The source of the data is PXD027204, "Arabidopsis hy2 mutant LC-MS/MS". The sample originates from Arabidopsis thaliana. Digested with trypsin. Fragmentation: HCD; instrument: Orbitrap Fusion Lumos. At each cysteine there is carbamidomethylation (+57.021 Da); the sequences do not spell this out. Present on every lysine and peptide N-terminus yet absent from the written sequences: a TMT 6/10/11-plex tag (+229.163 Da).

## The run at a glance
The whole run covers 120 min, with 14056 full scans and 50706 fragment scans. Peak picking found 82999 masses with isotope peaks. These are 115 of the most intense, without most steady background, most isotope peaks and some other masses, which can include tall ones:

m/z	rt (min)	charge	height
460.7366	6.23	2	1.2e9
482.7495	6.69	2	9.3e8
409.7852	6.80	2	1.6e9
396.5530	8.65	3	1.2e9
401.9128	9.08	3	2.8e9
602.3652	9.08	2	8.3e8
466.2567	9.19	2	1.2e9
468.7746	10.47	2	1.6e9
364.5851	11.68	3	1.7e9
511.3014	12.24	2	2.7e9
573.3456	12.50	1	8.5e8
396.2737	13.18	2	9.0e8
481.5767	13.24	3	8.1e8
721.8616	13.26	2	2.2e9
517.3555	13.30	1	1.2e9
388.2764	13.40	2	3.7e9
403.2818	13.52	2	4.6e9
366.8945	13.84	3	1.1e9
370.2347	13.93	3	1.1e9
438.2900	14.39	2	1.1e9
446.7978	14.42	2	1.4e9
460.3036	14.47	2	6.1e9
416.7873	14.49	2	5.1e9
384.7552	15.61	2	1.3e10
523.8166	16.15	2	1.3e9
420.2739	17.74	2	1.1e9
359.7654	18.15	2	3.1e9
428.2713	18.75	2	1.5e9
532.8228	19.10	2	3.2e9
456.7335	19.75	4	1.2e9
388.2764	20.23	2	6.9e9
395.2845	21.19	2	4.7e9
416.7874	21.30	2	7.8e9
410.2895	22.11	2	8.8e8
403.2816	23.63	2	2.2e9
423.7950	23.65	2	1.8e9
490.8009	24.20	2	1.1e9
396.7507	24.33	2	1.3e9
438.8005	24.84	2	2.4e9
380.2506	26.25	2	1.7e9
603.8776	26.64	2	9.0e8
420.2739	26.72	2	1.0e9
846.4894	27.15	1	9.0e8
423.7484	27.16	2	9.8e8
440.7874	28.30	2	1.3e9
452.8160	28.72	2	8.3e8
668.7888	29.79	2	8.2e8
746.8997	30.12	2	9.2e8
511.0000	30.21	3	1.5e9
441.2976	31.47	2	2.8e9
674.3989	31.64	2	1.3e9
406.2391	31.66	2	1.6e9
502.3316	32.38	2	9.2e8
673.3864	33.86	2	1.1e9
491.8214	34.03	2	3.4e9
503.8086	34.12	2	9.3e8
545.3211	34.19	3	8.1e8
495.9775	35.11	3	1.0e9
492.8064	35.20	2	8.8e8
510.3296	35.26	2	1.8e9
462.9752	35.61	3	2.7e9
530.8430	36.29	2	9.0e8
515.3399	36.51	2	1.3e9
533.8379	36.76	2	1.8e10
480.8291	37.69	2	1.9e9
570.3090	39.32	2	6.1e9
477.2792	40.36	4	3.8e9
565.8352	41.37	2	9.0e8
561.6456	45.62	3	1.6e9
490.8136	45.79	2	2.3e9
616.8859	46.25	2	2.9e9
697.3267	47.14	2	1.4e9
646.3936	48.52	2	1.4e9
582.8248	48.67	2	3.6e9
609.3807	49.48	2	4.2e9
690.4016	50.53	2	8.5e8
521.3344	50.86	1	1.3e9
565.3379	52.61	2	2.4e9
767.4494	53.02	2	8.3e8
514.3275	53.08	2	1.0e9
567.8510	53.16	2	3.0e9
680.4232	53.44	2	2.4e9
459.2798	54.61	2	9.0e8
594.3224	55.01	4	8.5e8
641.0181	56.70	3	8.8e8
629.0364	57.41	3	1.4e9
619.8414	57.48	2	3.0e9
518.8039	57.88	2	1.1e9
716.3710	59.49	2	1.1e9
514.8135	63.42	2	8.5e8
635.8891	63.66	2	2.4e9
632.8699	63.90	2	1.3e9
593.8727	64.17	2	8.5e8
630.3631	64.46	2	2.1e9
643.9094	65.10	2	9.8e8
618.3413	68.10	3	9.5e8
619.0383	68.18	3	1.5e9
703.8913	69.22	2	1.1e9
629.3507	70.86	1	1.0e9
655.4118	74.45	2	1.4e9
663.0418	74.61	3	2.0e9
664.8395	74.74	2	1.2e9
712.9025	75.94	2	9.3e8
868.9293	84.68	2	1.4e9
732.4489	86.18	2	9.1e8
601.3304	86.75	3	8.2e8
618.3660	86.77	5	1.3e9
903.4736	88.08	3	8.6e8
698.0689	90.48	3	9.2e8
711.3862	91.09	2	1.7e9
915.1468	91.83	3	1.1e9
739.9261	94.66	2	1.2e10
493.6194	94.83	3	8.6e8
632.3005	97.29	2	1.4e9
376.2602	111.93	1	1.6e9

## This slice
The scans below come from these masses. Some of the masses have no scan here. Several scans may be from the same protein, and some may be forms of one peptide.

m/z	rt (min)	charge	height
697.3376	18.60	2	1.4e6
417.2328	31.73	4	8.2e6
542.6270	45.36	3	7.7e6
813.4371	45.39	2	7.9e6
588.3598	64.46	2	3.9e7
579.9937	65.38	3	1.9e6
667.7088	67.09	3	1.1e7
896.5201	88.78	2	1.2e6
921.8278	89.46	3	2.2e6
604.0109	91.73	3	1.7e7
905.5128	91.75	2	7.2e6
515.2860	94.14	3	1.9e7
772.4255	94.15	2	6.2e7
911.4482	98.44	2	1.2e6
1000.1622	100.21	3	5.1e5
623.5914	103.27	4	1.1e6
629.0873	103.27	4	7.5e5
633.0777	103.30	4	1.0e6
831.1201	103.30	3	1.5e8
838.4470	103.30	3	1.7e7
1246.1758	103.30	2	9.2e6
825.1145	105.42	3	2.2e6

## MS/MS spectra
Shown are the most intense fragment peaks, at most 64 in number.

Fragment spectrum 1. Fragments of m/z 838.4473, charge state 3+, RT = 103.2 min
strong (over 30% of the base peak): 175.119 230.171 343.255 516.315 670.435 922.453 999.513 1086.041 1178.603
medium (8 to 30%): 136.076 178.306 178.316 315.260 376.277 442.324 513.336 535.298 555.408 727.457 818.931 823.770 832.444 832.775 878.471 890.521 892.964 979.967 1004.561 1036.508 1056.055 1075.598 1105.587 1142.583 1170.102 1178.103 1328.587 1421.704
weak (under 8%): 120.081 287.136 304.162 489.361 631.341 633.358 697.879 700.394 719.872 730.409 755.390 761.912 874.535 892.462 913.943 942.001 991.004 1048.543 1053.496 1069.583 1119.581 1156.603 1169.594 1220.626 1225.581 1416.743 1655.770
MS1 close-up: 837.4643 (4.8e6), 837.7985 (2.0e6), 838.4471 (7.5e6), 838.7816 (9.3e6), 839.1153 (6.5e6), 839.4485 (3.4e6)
Leading candidate: unknown

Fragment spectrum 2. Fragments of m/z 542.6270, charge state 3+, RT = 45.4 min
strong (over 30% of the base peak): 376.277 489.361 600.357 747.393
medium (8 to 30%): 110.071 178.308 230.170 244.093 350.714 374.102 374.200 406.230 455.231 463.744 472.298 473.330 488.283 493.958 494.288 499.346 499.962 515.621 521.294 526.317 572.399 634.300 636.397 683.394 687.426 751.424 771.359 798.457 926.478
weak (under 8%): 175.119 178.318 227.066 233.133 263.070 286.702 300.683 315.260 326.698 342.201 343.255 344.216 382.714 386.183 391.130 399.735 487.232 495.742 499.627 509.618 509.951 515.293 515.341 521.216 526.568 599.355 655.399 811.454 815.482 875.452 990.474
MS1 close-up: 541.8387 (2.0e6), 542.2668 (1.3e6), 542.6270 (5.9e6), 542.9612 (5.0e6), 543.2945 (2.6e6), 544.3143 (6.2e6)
Leading candidate: LEAGM(ox)QDM(ox)LK (very strong)
Annotation: cleaved tag (230.17), internal QD (244.09), internal DM(ox) (263.07), a1 (315.26), b1 (343.26), y1 (376.28), internal M(ox)QD (391.13), b2 (472.30), y2 (489.36), a3 (515.34), precursor-CH4SO 3+ (521.29), y3-CH4SO (572.40), b4 (600.36), y3 (636.40), b5-CH4SO (683.39), y4-CH4SO (687.43), b5 (747.39), y4 (751.42), b6-CH4SO (811.45), y5-CH4SO (815.48), b6 (875.45), b7-CH4SO (926.48), b7 (990.47)

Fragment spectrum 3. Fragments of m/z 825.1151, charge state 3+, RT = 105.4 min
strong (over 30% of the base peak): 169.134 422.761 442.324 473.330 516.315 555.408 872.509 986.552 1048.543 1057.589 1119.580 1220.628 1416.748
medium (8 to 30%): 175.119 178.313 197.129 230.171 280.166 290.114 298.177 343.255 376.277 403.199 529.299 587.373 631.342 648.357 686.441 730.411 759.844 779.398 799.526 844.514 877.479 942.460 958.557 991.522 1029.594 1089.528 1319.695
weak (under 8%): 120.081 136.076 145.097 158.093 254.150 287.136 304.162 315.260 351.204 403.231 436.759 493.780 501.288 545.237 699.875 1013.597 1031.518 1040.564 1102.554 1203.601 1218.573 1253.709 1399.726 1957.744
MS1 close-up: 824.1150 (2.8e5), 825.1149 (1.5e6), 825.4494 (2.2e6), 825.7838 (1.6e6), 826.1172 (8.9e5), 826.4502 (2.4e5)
Leading candidate: IVLD(-h2o)GYNAPVTAGNFVDLVER (strong)
Annotation: imm F (120.08), imm Y (136.08), y1-NH3 (158.09), internal PV-CO (169.13), y1 (175.12), internal PV (197.13), cleaved tag (230.17), internal PVT-H2O (280.17), y2-NH3 (287.14), internal PVT (298.18), y2 (304.16), a1 (315.26), b1 (343.26), y3 (403.23), b2 (442.32), y4 (516.32), b3 (555.41), y5 (631.34), y13-H2O 2+ (699.88), y6 (730.41), a6 (844.51), b6 (872.51), y7 (877.48), a7 (958.56), b7 (986.55), y8 (991.52), a8 (1029.59), y9-NH3 (1031.52), b8-NH3 (1040.56), y9 (1048.54), b8 (1057.59), y10-NH3 (1102.55), y10 (1119.58), y11-NH3 (1203.60), y11 (1220.63), b10 (1253.71), y12 (1319.70), y13-NH3 (1399.73), y13 (1416.75)

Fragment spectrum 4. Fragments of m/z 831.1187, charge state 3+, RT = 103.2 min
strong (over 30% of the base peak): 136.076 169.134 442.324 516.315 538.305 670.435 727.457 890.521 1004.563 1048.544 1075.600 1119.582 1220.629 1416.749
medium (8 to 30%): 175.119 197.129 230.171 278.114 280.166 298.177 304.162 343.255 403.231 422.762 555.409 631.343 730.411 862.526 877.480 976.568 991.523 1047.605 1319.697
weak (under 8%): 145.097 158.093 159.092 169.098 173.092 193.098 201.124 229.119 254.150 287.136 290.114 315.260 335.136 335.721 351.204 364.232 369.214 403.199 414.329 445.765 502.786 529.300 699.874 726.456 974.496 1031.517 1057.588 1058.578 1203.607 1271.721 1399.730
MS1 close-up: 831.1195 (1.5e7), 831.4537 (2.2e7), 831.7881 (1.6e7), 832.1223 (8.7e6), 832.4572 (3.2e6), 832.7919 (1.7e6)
Relative to scan 3, this peptide measures about 18.01 Da heavier. Recurring here: that scan's y6, y7, y8, y9, y10, y11, y12 and y13. Shifted by that mass: that scan's b6 to 890.52, b7 to 1004.56, b8 to 1075.60, b10 to 1271.72.
Leading candidate: IVLDGYNAPVTAGNFVDLVER (very strong)
Annotation: imm Y (136.08), internal TA-CO (145.10), y1-NH3 (158.09), internal AP (169.10), internal PV-CO (169.13), internal TA (173.09), y1 (175.12), internal PV (197.13), internal VT (201.12), internal LD (229.12), cleaved tag (230.17), internal YN (278.11), internal PVT-H2O (280.17), y2-NH3 (287.14), internal PVT (298.18), y2 (304.16), a1 (315.26), internal GYN (335.14), b1 (343.26), internal APVT (369.21), y3 (403.23), a2 (414.33), b2 (442.32), y4 (516.32), b3 (555.41), y5 (631.34), b4 (670.44), y13-H2O 2+ (699.87), b5 (727.46), y6 (730.41), a6 (862.53), y7 (877.48), b6 (890.52), y8-NH3 (974.50), a7 (976.57), y8 (991.52), b7 (1004.56), y9-NH3 (1031.52), a8 (1047.61), y9 (1048.54), b8-H2O (1057.59), b8-NH3 (1058.58), b8 (1075.60), y10 (1119.58), y11-NH3 (1203.61), y11 (1220.63), b10 (1271.72), y12 (1319.70), y13-NH3 (1399.73), y13 (1416.75)

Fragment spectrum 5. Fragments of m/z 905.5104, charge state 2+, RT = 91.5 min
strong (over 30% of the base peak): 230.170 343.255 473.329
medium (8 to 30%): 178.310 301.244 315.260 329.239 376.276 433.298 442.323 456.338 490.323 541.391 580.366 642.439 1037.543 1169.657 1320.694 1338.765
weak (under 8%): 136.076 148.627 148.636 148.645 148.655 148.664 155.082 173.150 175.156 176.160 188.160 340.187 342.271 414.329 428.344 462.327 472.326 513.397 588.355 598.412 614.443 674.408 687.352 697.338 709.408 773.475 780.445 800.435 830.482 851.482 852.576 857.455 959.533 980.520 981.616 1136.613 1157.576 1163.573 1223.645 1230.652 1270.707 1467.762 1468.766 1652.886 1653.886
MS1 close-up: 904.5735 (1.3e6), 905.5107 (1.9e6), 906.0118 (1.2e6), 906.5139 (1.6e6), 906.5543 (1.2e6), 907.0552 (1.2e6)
Leading candidate: IFPSVGEAAEFGK (very strong)
Annotation: cleaved tag (230.17), a1 (315.26), b1 (343.26), y1 (376.28), y2 (433.30), a2 (462.33), b2 (490.32), y3 (580.37), b4 (674.41), y4 (709.41), b5 (773.48), y5 (780.45), y6 (851.48), b7 (959.53), y7 (980.52), y8 (1037.54), y9 (1136.61), y10 (1223.65), b10 (1230.65), y11 (1320.69), y12 (1467.76), y12 isotope (1468.77)
Probably mixed in: VLVTPLELEDPK (2+), giving b2 (442.32), y2 (473.33), b3 (541.39), y3 (588.36), b4 (642.44), y5 (830.48), b6 (852.58), b7 (981.62), y8 (1169.66), y9 (1270.71), b10 (1338.77)

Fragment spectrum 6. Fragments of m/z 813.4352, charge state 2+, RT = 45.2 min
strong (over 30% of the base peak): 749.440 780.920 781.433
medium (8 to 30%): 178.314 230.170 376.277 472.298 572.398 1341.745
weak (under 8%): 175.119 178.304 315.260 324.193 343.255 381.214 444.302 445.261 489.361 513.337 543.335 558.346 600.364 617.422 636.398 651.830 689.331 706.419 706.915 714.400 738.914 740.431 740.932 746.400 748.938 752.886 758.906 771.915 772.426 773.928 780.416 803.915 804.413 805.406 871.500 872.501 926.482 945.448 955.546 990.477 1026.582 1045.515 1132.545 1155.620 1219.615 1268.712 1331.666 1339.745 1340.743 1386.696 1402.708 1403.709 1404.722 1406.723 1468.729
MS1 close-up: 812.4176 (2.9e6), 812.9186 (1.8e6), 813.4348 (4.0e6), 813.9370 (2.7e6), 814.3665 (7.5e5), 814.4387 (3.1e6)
Same neutral mass as scan 2, at another charge and at about the same time. The peaks in common include scan 2's b1, b2, b7, y1, y2 and y3.
Leading candidate: LEAGM(ox)QDM(ox)LK (strong)
Annotation: cleaved tag (230.17), a1 (315.26), b1 (343.26), y1 (376.28), a2 (444.30), b2 (472.30), y2 (489.36), b3 (543.34), y3-CH4SO (572.40), y3 (636.40), b7-CH4SO (926.48), b7 (990.48), y9-CH4SO (1219.62)

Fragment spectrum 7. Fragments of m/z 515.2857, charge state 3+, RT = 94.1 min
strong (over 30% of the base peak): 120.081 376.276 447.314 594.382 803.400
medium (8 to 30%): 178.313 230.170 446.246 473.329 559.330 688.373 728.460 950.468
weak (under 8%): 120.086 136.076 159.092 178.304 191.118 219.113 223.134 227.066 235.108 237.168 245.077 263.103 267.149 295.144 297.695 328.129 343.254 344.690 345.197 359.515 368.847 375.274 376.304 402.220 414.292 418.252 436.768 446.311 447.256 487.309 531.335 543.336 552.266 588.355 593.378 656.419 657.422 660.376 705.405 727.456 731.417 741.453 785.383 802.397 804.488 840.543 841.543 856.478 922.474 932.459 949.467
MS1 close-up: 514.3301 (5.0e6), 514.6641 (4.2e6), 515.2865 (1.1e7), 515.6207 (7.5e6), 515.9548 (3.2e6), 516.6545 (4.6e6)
Leading candidate: DTLEDFFAK (very strong)
Annotation: imm F (120.08), internal FA-CO (191.12), internal FA (219.11), internal ED-H2O (227.07), cleaved tag (230.17), internal DF-CO (235.11), internal ED (245.08), internal DF (263.10), internal FF-CO (267.15), internal FF (295.14), y3 2+ (297.70), b1 (345.20), y1 (376.28), a2 (418.25), b2 (446.25), y2 (447.31), a3 (531.34), b3 (559.33), y3 (594.38), a4 (660.38), b4 (688.37), y4 (741.45), b5-H2O (785.38), b5 (803.40), y5 (856.48), a6 (922.47), b6-H2O (932.46), b6 (950.47)
Probably mixed in: LAELALIDPK (3+), giving b2 (414.29), y2 (473.33), b3 (543.34), y3 (588.36), b4 (656.42), b5 (727.46), b6 (840.54)

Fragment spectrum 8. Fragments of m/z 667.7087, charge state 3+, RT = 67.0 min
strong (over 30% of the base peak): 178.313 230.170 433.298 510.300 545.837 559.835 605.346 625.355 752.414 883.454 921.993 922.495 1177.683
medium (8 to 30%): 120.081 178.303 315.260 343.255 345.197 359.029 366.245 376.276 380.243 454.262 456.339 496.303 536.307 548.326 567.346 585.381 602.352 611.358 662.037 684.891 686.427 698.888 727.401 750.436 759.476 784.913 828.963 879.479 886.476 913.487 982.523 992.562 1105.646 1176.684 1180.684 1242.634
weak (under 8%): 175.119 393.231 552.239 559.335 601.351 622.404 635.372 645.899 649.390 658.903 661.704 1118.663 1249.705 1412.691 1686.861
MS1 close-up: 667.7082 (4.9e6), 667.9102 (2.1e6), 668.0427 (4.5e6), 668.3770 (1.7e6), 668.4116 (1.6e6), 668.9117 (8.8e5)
Leading candidate: DGKPYVMFGDGK (very strong)
Annotation: imm F (120.08), cleaved tag (230.17), b1 (345.20), y1 (376.28), b3 2+ (380.24), y2 (433.30), b5 2+ (510.30), y3 (548.33), b6 2+ (559.84), y4 (605.35), b7 2+ (625.36), precursor-H2O 3+ (661.70), precursor-NH3 3+ (662.04), b8 2+ (698.89), b9 2+ (727.40), y5 (752.41), b3 (759.48), b10 2+ (784.91), y11 2+ (828.96), y6 (883.45), y7 (982.52), b6 (1118.66), y9 (1242.63), b7 (1249.71)
Probably mixed in: LIETICK (2+), giving b2 (456.34), y2 (536.31), b3 (585.38), y3 (649.39), b4 (686.43), y4 (750.44), y5 (879.48), y6 (992.56)

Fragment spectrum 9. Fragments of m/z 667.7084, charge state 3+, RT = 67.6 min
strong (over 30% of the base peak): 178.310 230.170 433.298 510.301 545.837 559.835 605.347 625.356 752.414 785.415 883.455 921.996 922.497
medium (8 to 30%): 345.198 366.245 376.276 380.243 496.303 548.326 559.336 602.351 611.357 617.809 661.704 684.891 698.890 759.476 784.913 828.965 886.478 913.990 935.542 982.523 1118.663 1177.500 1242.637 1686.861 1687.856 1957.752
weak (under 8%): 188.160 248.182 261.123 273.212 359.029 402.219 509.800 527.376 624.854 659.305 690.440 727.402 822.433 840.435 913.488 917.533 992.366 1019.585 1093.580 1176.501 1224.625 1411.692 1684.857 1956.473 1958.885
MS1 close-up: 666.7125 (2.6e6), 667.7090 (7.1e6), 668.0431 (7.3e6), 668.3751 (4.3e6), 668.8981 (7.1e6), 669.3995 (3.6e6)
The same precursor as scan 8. Recurring here: scan 8's y2, y3, y4, y5, y6, y7, y9 and y11 2+.
Leading candidate: DGKPYVMFGDGK (very strong)
Annotation: cleaved tag (230.17), internal PY (261.12), b1 (345.20), y1 (376.28), b3 2+ (380.24), b2 (402.22), y2 (433.30), b5 2+ (510.30), y3 (548.33), b6 2+ (559.84), y4 (605.35), b7 2+ (625.36), precursor-H2O 3+ (661.70), b8 2+ (698.89), b9 2+ (727.40), y5 (752.41), b3 (759.48), b10 2+ (784.91), b10 2+ isotope (785.42), y11 2+ (828.97), y6 (883.46), y7 (982.52), b5 (1019.59), b6 (1118.66), y9-H2O (1224.63), y9 (1242.64)

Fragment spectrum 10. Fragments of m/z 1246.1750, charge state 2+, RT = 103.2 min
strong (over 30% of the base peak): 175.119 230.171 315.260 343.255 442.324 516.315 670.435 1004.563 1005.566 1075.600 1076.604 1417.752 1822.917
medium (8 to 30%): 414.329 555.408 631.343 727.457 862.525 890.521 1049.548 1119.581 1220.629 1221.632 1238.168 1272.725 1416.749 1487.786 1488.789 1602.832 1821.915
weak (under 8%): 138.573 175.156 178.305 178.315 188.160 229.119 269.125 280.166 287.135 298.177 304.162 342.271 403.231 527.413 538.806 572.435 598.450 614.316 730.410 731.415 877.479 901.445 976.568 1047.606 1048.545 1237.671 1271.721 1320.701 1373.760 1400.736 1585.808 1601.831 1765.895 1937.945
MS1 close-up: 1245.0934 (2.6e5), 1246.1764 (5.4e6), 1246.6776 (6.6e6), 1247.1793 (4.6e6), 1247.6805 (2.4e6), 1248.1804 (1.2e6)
Same neutral mass as scan 4, in a different charge state and at about the same time. Shared peaks include that scan's y4, y5, y6, y7, y9, y10, y11 and y13.
Leading candidate: IVLDGYNAPVTAGNFVDLVER (very strong)
Annotation: y1 (175.12), internal LD (229.12), cleaved tag (230.17), internal PVT-H2O (280.17), y2-NH3 (287.14), internal PVT (298.18), y2 (304.16), a1 (315.26), b1 (343.26), y3 (403.23), a2 (414.33), b2 (442.32), y4 (516.32), a3 (527.41), b3 (555.41), y5-NH3 (614.32), y5 (631.34), b4 (670.44), b5 (727.46), y6 (730.41), a6 (862.53), y7 (877.48), b6 (890.52), a7 (976.57), b7 (1004.56), b7 isotope (1005.57), a8 (1047.61), y9 (1048.55), b8 (1075.60), b8 isotope (1076.60), y10 (1119.58), y11 (1220.63), y11 isotope (1221.63), precursor-NH3 2+ (1237.67), precursor-NH3 2+ isotope (1238.17), b10 (1271.72), y13 (1416.75), y14 (1487.79), y15 (1601.83), y17 (1821.92)

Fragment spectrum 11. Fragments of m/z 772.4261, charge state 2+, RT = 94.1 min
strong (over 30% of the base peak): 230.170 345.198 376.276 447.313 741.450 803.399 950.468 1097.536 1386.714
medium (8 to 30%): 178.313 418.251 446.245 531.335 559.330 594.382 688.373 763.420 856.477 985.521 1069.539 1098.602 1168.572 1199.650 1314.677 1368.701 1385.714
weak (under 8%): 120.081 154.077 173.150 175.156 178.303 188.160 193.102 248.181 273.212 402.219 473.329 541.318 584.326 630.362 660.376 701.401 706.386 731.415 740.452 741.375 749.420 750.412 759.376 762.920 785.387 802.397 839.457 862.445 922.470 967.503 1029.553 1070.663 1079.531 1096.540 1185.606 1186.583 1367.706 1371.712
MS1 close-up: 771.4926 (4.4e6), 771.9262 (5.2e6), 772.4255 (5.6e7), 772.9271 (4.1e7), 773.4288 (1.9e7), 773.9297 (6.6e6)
Same neutral mass as scan 7, at another charge and at about the same time. Shared peaks include scan 7's b4, b5, b6, y1, y2, y3, y4 and y5.
Leading candidate: DTLEDFFAK (very strong)
Annotation: imm F (120.08), cleaved tag (230.17), b1 (345.20), y1 (376.28), a2 (418.25), b2 (446.25), y2 (447.31), a3 (531.34), b3-H2O (541.32), b3 (559.33), y3 (594.38), a4 (660.38), b4 (688.37), y4 (741.45), precursor-H2O 2+ (763.42), b5-H2O (785.39), b5 (803.40), y5-NH3 (839.46), y5 (856.48), a6 (922.47), b6 (950.47), y6-H2O (967.50), y6 (985.52), a7 (1069.54), b7-H2O (1079.53), b7 (1097.54), y7 (1098.60), b8 (1168.57), y8 (1199.65)

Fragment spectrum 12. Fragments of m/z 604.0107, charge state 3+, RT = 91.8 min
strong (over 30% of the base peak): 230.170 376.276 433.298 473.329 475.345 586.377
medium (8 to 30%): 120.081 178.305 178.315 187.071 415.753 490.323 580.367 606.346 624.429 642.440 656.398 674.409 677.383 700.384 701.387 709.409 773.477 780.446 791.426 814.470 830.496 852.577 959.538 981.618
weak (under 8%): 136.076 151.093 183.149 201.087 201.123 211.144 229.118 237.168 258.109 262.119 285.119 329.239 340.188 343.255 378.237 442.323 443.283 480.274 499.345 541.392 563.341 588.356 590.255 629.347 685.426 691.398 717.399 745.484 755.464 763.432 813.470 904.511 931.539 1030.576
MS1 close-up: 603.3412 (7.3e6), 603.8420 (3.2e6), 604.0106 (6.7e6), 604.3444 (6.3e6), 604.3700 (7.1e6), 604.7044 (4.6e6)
Same neutral mass as scan 5, at another charge and at about the same time. The peaks in common include that scan's b4, b5, b7, y1, y2, y3, y4 and y5.
Leading candidate: IFPSVGEAAEFGK (very strong)
Annotation: imm F (120.08), cleaved tag (230.17), internal GEA (258.11), b1 (343.26), y1 (376.28), y2 (433.30), b2 (490.32), y3-NH3 (563.34), y3 (580.37), b4-H2O (656.40), b4 (674.41), y4-H2O (691.40), y4 (709.41), a5 (745.48), b5-H2O (755.46), b5 (773.48), y5 (780.45), b6 (830.50), b7 (959.54), b8 (1030.58)
Probably mixed in: VLVTPLELEDPK (3+), giving b2 (442.32), y2 (473.33), b3 (541.39), y3 (588.36), b4 (642.44), y4 (717.40), b6 (852.58), b7 (981.62)

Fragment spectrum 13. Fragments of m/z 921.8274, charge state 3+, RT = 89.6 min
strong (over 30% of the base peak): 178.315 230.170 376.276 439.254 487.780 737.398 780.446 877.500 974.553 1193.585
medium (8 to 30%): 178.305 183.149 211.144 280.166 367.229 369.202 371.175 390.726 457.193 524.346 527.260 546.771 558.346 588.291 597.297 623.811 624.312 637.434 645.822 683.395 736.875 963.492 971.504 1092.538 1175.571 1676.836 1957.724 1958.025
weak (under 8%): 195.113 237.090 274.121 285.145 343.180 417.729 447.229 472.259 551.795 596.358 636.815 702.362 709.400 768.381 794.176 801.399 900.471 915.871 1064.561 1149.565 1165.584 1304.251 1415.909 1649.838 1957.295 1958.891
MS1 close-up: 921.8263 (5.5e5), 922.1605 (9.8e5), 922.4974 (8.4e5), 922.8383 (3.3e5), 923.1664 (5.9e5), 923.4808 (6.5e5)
Leading candidate: HCPLPEETPLCLIPPPSGYK (very strong)
Annotation: internal PL-CO (183.15), internal PP (195.11), internal PL (211.14), cleaved tag (230.17), internal LC (274.12), b1 (367.23), b4 2+ (369.20), internal CPL (371.18), y1 (376.28), y5 2+ (390.73), b5 2+ (417.73), y6 2+ (439.25), internal PEET (457.19), y7 2+ (487.78), b2 (527.26), b7 2+ (546.77), b8-H2O 2+ (588.29), y3 (596.36), b8 2+ (597.30), b3 (624.31), b9-H2O 2+ (636.82), b9 2+ (645.82), y4 (683.40), b10 2+ (702.36), a4 (709.40), b4 (737.40), y5 (780.45), y6 (877.50), b6 (963.49), y7 (974.55), b7 (1092.54), a8 (1165.58), b8-H2O (1175.57), b8 (1193.59), b12 (1676.84)

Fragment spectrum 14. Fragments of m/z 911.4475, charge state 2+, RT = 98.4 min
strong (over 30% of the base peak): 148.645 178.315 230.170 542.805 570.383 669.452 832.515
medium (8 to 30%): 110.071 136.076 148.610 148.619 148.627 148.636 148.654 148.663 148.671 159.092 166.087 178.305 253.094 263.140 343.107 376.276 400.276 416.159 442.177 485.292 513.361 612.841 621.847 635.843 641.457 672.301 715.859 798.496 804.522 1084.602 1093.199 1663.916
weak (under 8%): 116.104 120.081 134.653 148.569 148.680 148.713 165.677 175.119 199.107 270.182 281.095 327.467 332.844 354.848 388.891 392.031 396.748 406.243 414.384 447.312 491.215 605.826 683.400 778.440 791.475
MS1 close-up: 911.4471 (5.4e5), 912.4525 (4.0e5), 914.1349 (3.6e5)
Leading candidate: GLIGVYHDWCEPF (very strong)
Annotation: imm H (110.07), imm F (120.08), imm Y (136.08), imm W (159.09), y1 (166.09), cleaved tag (230.17), internal HD (253.09), y2 (263.14), internal IGV (270.18), b2 (400.28), internal YHD (416.16), b7 2+ (485.29), b3 (513.36), b8 2+ (542.81), b4 (570.38), b9 2+ (635.84), a5 (641.46), b5 (669.45), b10 2+ (715.86), a6 (804.52), b6 (832.52), b8 (1084.60)

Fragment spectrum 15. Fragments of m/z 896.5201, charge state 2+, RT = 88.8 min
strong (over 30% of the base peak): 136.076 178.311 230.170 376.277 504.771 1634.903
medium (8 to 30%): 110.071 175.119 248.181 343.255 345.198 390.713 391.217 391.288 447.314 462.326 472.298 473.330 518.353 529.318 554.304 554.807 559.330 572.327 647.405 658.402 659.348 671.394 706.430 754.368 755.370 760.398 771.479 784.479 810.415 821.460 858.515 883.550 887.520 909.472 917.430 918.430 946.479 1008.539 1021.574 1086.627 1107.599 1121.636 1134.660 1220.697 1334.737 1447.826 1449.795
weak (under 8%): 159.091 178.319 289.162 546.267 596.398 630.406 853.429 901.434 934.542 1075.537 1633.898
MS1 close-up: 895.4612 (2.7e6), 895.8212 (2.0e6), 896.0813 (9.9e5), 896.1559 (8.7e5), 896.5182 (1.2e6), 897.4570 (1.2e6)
Leading candidate: DINVLVVGSTGYIGR (strong)
Annotation: imm Y (136.08), y1 (175.12), cleaved tag (230.17), b1 (345.20), y10 2+ (504.77), b3 (572.33), b4 (671.39), b5 (784.48), y8 (810.42), b6 (883.55), precursor-H2O 2+ (887.52), y9 (909.47), y10 (1008.54), y11 (1121.64), y12 (1220.70), y13 (1334.74), b12 (1447.83)
Probably mixed in: LESVLSLDSTAAK (2+), giving y1 (376.28), y2 (447.31), b2 (472.30), y3 (518.35), b3 (559.33), b4 (658.40), y5 (706.43), b5 (771.48), y6 (821.46), b6 (858.52), y7 (934.54), y8 (1021.57), b8 (1086.63), y9 (1134.66), y12 (1449.80)

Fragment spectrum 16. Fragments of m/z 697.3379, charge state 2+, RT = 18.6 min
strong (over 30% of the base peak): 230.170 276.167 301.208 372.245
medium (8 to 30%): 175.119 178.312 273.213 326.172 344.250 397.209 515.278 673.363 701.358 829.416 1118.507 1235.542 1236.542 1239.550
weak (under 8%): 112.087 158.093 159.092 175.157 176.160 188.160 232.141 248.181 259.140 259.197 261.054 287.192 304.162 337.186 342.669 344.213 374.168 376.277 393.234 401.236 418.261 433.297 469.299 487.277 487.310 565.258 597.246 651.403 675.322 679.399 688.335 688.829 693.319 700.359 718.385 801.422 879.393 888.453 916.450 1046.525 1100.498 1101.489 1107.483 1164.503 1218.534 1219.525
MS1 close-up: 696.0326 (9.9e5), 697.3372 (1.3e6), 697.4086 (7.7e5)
Leading candidate: GGGNWQSSDTR (very strong)
Annotation: imm R-NH3 (112.09), y1-NH3 (158.09), imm W (159.09), y1 (175.12), cleaved tag (230.17), y2-NH3 (259.14), a1 (259.20), y2 (276.17), b1 (287.19), b2 (344.21), y3-NH3 (374.17), b3 (401.24), b4 (515.28), y5 (565.26), a5 (673.36), precursor-H2O 2+ (688.34), precursor-NH3 2+ (688.83), y6 (693.32), b5 (701.36), a6 (801.42), b6 (829.42), y7 (879.39), a7 (888.45), b7 (916.45), b9-H2O (1100.50), b9-NH3 (1101.49), y10 (1107.48), b9 (1118.51)

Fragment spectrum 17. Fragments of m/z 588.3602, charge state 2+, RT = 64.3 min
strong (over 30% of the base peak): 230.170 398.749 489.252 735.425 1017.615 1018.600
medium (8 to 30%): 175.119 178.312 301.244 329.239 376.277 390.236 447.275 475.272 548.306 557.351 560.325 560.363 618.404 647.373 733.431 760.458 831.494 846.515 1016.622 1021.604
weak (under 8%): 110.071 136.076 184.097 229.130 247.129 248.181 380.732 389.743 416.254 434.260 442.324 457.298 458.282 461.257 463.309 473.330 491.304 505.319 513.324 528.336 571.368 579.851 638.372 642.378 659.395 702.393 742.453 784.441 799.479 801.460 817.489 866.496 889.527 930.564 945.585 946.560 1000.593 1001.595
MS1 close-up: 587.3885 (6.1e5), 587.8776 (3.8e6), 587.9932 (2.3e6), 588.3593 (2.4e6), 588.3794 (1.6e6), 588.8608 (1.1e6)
Leading candidate: GFNVIAVAR (very strong)
Annotation: y1 (175.12), y2-NH3 (229.13), cleaved tag (230.17), b2 (434.26), b3 (548.31), precursor-NH3 2+ (579.85), b4 (647.37), y7 (742.45), b5 (760.46), b6 (831.49), y8 (889.53), b7 (930.56), b8 (1001.60)

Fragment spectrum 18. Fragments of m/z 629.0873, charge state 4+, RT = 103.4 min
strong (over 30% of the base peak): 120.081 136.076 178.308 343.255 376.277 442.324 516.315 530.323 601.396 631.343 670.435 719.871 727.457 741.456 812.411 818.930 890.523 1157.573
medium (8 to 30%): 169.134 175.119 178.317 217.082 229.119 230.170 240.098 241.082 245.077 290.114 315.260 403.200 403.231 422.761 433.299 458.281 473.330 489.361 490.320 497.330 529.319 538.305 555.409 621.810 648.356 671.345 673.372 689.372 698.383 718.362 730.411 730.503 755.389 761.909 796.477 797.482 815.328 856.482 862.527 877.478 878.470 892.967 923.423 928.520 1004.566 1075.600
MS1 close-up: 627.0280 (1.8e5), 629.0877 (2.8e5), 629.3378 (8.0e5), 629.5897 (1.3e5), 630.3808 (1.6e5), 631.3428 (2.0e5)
Leading candidate: no reliable match

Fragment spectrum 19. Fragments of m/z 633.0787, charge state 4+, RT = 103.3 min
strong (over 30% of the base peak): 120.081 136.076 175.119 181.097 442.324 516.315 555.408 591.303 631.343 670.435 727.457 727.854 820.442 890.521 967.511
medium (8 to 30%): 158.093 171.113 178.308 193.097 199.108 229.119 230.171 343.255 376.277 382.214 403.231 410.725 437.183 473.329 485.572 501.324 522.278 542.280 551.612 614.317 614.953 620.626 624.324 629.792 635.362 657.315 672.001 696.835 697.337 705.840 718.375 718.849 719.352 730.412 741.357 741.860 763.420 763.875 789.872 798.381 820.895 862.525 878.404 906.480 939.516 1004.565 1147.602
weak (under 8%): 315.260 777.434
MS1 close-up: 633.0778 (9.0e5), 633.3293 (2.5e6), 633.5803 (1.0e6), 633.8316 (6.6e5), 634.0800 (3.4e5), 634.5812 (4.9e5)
Leading candidate: no peptide assigned

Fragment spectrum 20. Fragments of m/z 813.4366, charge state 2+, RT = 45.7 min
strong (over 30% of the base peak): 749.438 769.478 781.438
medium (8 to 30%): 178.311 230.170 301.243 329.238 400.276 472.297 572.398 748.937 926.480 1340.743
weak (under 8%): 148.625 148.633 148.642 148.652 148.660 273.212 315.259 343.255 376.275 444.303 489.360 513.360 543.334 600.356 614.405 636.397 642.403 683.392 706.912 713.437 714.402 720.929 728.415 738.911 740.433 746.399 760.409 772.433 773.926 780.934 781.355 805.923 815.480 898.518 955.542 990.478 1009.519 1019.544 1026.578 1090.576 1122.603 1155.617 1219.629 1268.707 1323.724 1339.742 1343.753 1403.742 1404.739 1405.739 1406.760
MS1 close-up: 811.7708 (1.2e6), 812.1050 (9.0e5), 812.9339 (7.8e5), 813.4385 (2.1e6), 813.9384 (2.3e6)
Same neutral mass as scan 2, in a different charge state and at about the same time. Shared peaks include scan 2's b1, b2, b4, b7, y1, y2 and y3.
Leading candidate: LEAGM(ox)QDM(ox)LK (strong)
Annotation: cleaved tag (230.17), a1 (315.26), b1 (343.26), y1 (376.28), a2 (444.30), b2 (472.30), y2 (489.36), b3 (543.33), y3-CH4SO (572.40), b4 (600.36), y3 (636.40), b5-CH4SO (683.39), precursor-CH4SO 2+ (781.44), y5-CH4SO (815.48), b7-CH4SO (926.48), b7 (990.48), y7-CH4SO (1019.54), y8-CH4SO (1090.58)

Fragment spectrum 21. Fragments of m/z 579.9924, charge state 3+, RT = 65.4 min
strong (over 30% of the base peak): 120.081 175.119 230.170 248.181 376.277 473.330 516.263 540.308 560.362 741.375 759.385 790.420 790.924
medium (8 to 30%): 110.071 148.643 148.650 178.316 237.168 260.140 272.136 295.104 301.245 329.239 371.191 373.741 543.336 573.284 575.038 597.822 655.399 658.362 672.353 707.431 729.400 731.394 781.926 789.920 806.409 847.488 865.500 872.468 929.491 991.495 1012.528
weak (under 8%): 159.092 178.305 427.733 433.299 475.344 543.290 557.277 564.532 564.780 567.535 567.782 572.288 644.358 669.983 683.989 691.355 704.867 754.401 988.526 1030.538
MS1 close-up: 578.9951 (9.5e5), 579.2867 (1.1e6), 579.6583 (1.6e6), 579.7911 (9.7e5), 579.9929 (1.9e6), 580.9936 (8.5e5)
Leading candidate: VVDDAFDKVDR at M+1 (very strong)
Annotation: imm F (120.08), y1 (175.12), cleaved tag (230.17), y2-H2O (272.14), a1 (301.25), b1 (329.24), y4 2+ (373.74), y7 2+ (540.31), b3 (543.34), y8 2+ (597.82), b4 (658.36), y10 2+ (704.87), b5 (729.40), b10 2+ (781.93), b7 (991.50)

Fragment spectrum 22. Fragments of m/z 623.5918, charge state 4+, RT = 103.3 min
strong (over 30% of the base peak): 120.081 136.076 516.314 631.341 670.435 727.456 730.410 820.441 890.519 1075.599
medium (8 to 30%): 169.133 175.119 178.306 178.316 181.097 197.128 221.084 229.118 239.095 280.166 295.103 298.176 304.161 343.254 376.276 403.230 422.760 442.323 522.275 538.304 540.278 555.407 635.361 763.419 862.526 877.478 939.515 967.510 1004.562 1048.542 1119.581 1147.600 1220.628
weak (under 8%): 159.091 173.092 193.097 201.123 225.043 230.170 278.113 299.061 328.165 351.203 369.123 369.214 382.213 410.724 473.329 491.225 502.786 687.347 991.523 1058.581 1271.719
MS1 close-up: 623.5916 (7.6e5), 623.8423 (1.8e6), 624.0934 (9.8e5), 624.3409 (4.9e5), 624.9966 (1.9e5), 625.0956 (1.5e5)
The same neutral mass as scan 10, in a different charge state and at about the same time. Shared peaks include that scan's y3, y4, y5, y6, y7, y9, y10 and y11.
Leading candidate: IVLDGYNAPVTAGNFVDLVER (very strong)
Annotation: imm F (120.08), imm Y (136.08), internal PV-CO (169.13), internal TA (173.09), y1 (175.12), internal PV (197.13), internal VT (201.12), internal LD (229.12), cleaved tag (230.17), internal YN (278.11), internal PVT-H2O (280.17), internal PVT (298.18), y2 (304.16), b1 (343.25), internal APVT (369.21), y3 (403.23), b2 (442.32), y4 (516.31), internal PVTAGN (540.28), b3 (555.41), y5 (631.34), b4 (670.44), b5 (727.46), y6 (730.41), a6 (862.53), y7 (877.48), b6 (890.52), y8 (991.52), b7 (1004.56), y9 (1048.54), b8-NH3 (1058.58), b8 (1075.60), y10 (1119.58), y11 (1220.63), b10 (1271.72)

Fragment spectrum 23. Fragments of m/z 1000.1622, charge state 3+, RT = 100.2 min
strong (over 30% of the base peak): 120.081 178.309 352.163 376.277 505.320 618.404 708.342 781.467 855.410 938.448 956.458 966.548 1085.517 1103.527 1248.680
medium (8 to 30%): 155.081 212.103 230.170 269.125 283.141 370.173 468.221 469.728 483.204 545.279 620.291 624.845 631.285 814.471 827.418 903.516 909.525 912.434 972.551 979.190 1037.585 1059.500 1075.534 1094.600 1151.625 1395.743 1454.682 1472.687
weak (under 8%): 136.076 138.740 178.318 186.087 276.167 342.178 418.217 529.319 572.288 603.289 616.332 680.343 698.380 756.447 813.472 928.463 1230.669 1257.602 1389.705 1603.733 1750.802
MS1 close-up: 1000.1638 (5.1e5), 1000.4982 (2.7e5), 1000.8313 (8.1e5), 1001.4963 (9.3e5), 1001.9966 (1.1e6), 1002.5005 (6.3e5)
Leading candidate: EGEYFTFPGGGTMFPGGAGQYIEK (very strong)
Annotation: imm F (120.08), imm Y (136.08), internal PG (155.08), internal GQ (186.09), internal PGG (212.10), cleaved tag (230.17), internal PGGG (269.13), internal PGGA (283.14), internal PGGGT (370.17), y1 (376.28), internal PGGAGQ (468.22), y2 (505.32), b3 (545.28), y10-NH3 2+ (616.33), y3 (618.40), y10 2+ (624.85), a4 (680.34), y11 2+ (698.38), b4 (708.34), y4 (781.47), a5 (827.42), b5 (855.41), y5 (909.53), a6 (928.46), b6-H2O (938.45), b6 (956.46), y6 (966.55), y7 (1037.59), a7 (1075.53), b7-H2O (1085.52), y8 (1094.60), b7 (1103.53), y9 (1151.63), y10-H2O (1230.67), y10 (1248.68), b9 (1257.60), y11 (1395.74), b12-H2O (1454.68), b12 (1472.69), b13 (1603.73), b14 (1750.80)

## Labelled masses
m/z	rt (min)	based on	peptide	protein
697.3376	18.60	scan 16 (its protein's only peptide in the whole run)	GGGNWQSSDTR	AIPP3 (rests on one peptide)
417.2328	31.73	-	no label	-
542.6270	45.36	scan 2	LEAGM(ox)QDM(ox)LK	CYP38
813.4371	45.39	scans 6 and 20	LEAGM(ox)QDM(ox)LK	CYP38
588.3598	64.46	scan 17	GFNVIAVAR	DVR
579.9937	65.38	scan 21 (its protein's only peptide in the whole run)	VVDDAFDKVDR at M+1	hypothetical protein (A0A7G2E5H3) (rests on one peptide)
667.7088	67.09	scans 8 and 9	DGKPYVMFGDGK	DVR
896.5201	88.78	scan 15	DINVLVVGSTGYIGR	DVR
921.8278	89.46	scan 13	HCPLPEETPLCLIPPPSGYK	QUA3
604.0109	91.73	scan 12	IFPSVGEAAEFGK	DVR
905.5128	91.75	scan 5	IFPSVGEAAEFGK	DVR
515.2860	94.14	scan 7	DTLEDFFAK	DVR
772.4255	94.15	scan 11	DTLEDFFAK	DVR
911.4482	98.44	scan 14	GLIGVYHDWCEPF	QUA3
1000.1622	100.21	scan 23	EGEYFTFPGGGTMFPGGAGQYIEK	QUA3
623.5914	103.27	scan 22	IVLDGYNAPVTAGNFVDLVER	CYP38
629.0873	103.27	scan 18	no label	-
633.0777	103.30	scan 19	no label	-
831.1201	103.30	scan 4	IVLDGYNAPVTAGNFVDLVER	CYP38
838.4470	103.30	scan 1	no label	-
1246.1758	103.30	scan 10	IVLDGYNAPVTAGNFVDLVER	CYP38
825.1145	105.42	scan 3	IVLD(-h2o)GYNAPVTAGNFVDLVER	CYP38

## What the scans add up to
- Scans 2, 3, 4, 6, 10, 20 and 22: 2 peptides of Peptidyl-prolyl cis-trans isomerase CYP38, chloroplastic (CYP38, Q9SSA5). These scans cover residues 180-189 and 260-280 of its 437 residues.
- Scans 5, 7, 8, 9, 11, 12, 15 and 17: 5 peptides of Divinyl chlorophyllide a 8-vinyl-reductase, chloroplastic (DVR, Q1H537). These scans cover residues 83-97, 107-115, 260-271, 350-362 and 393-401 of its 417 residues.
- Scans 13, 14 and 23: 3 peptides of Probable pectin methyltransferase QUA3 (QUA3, Q93W95). These scans cover residues 114-133, 168-191 and 487-499 of its 600 residues.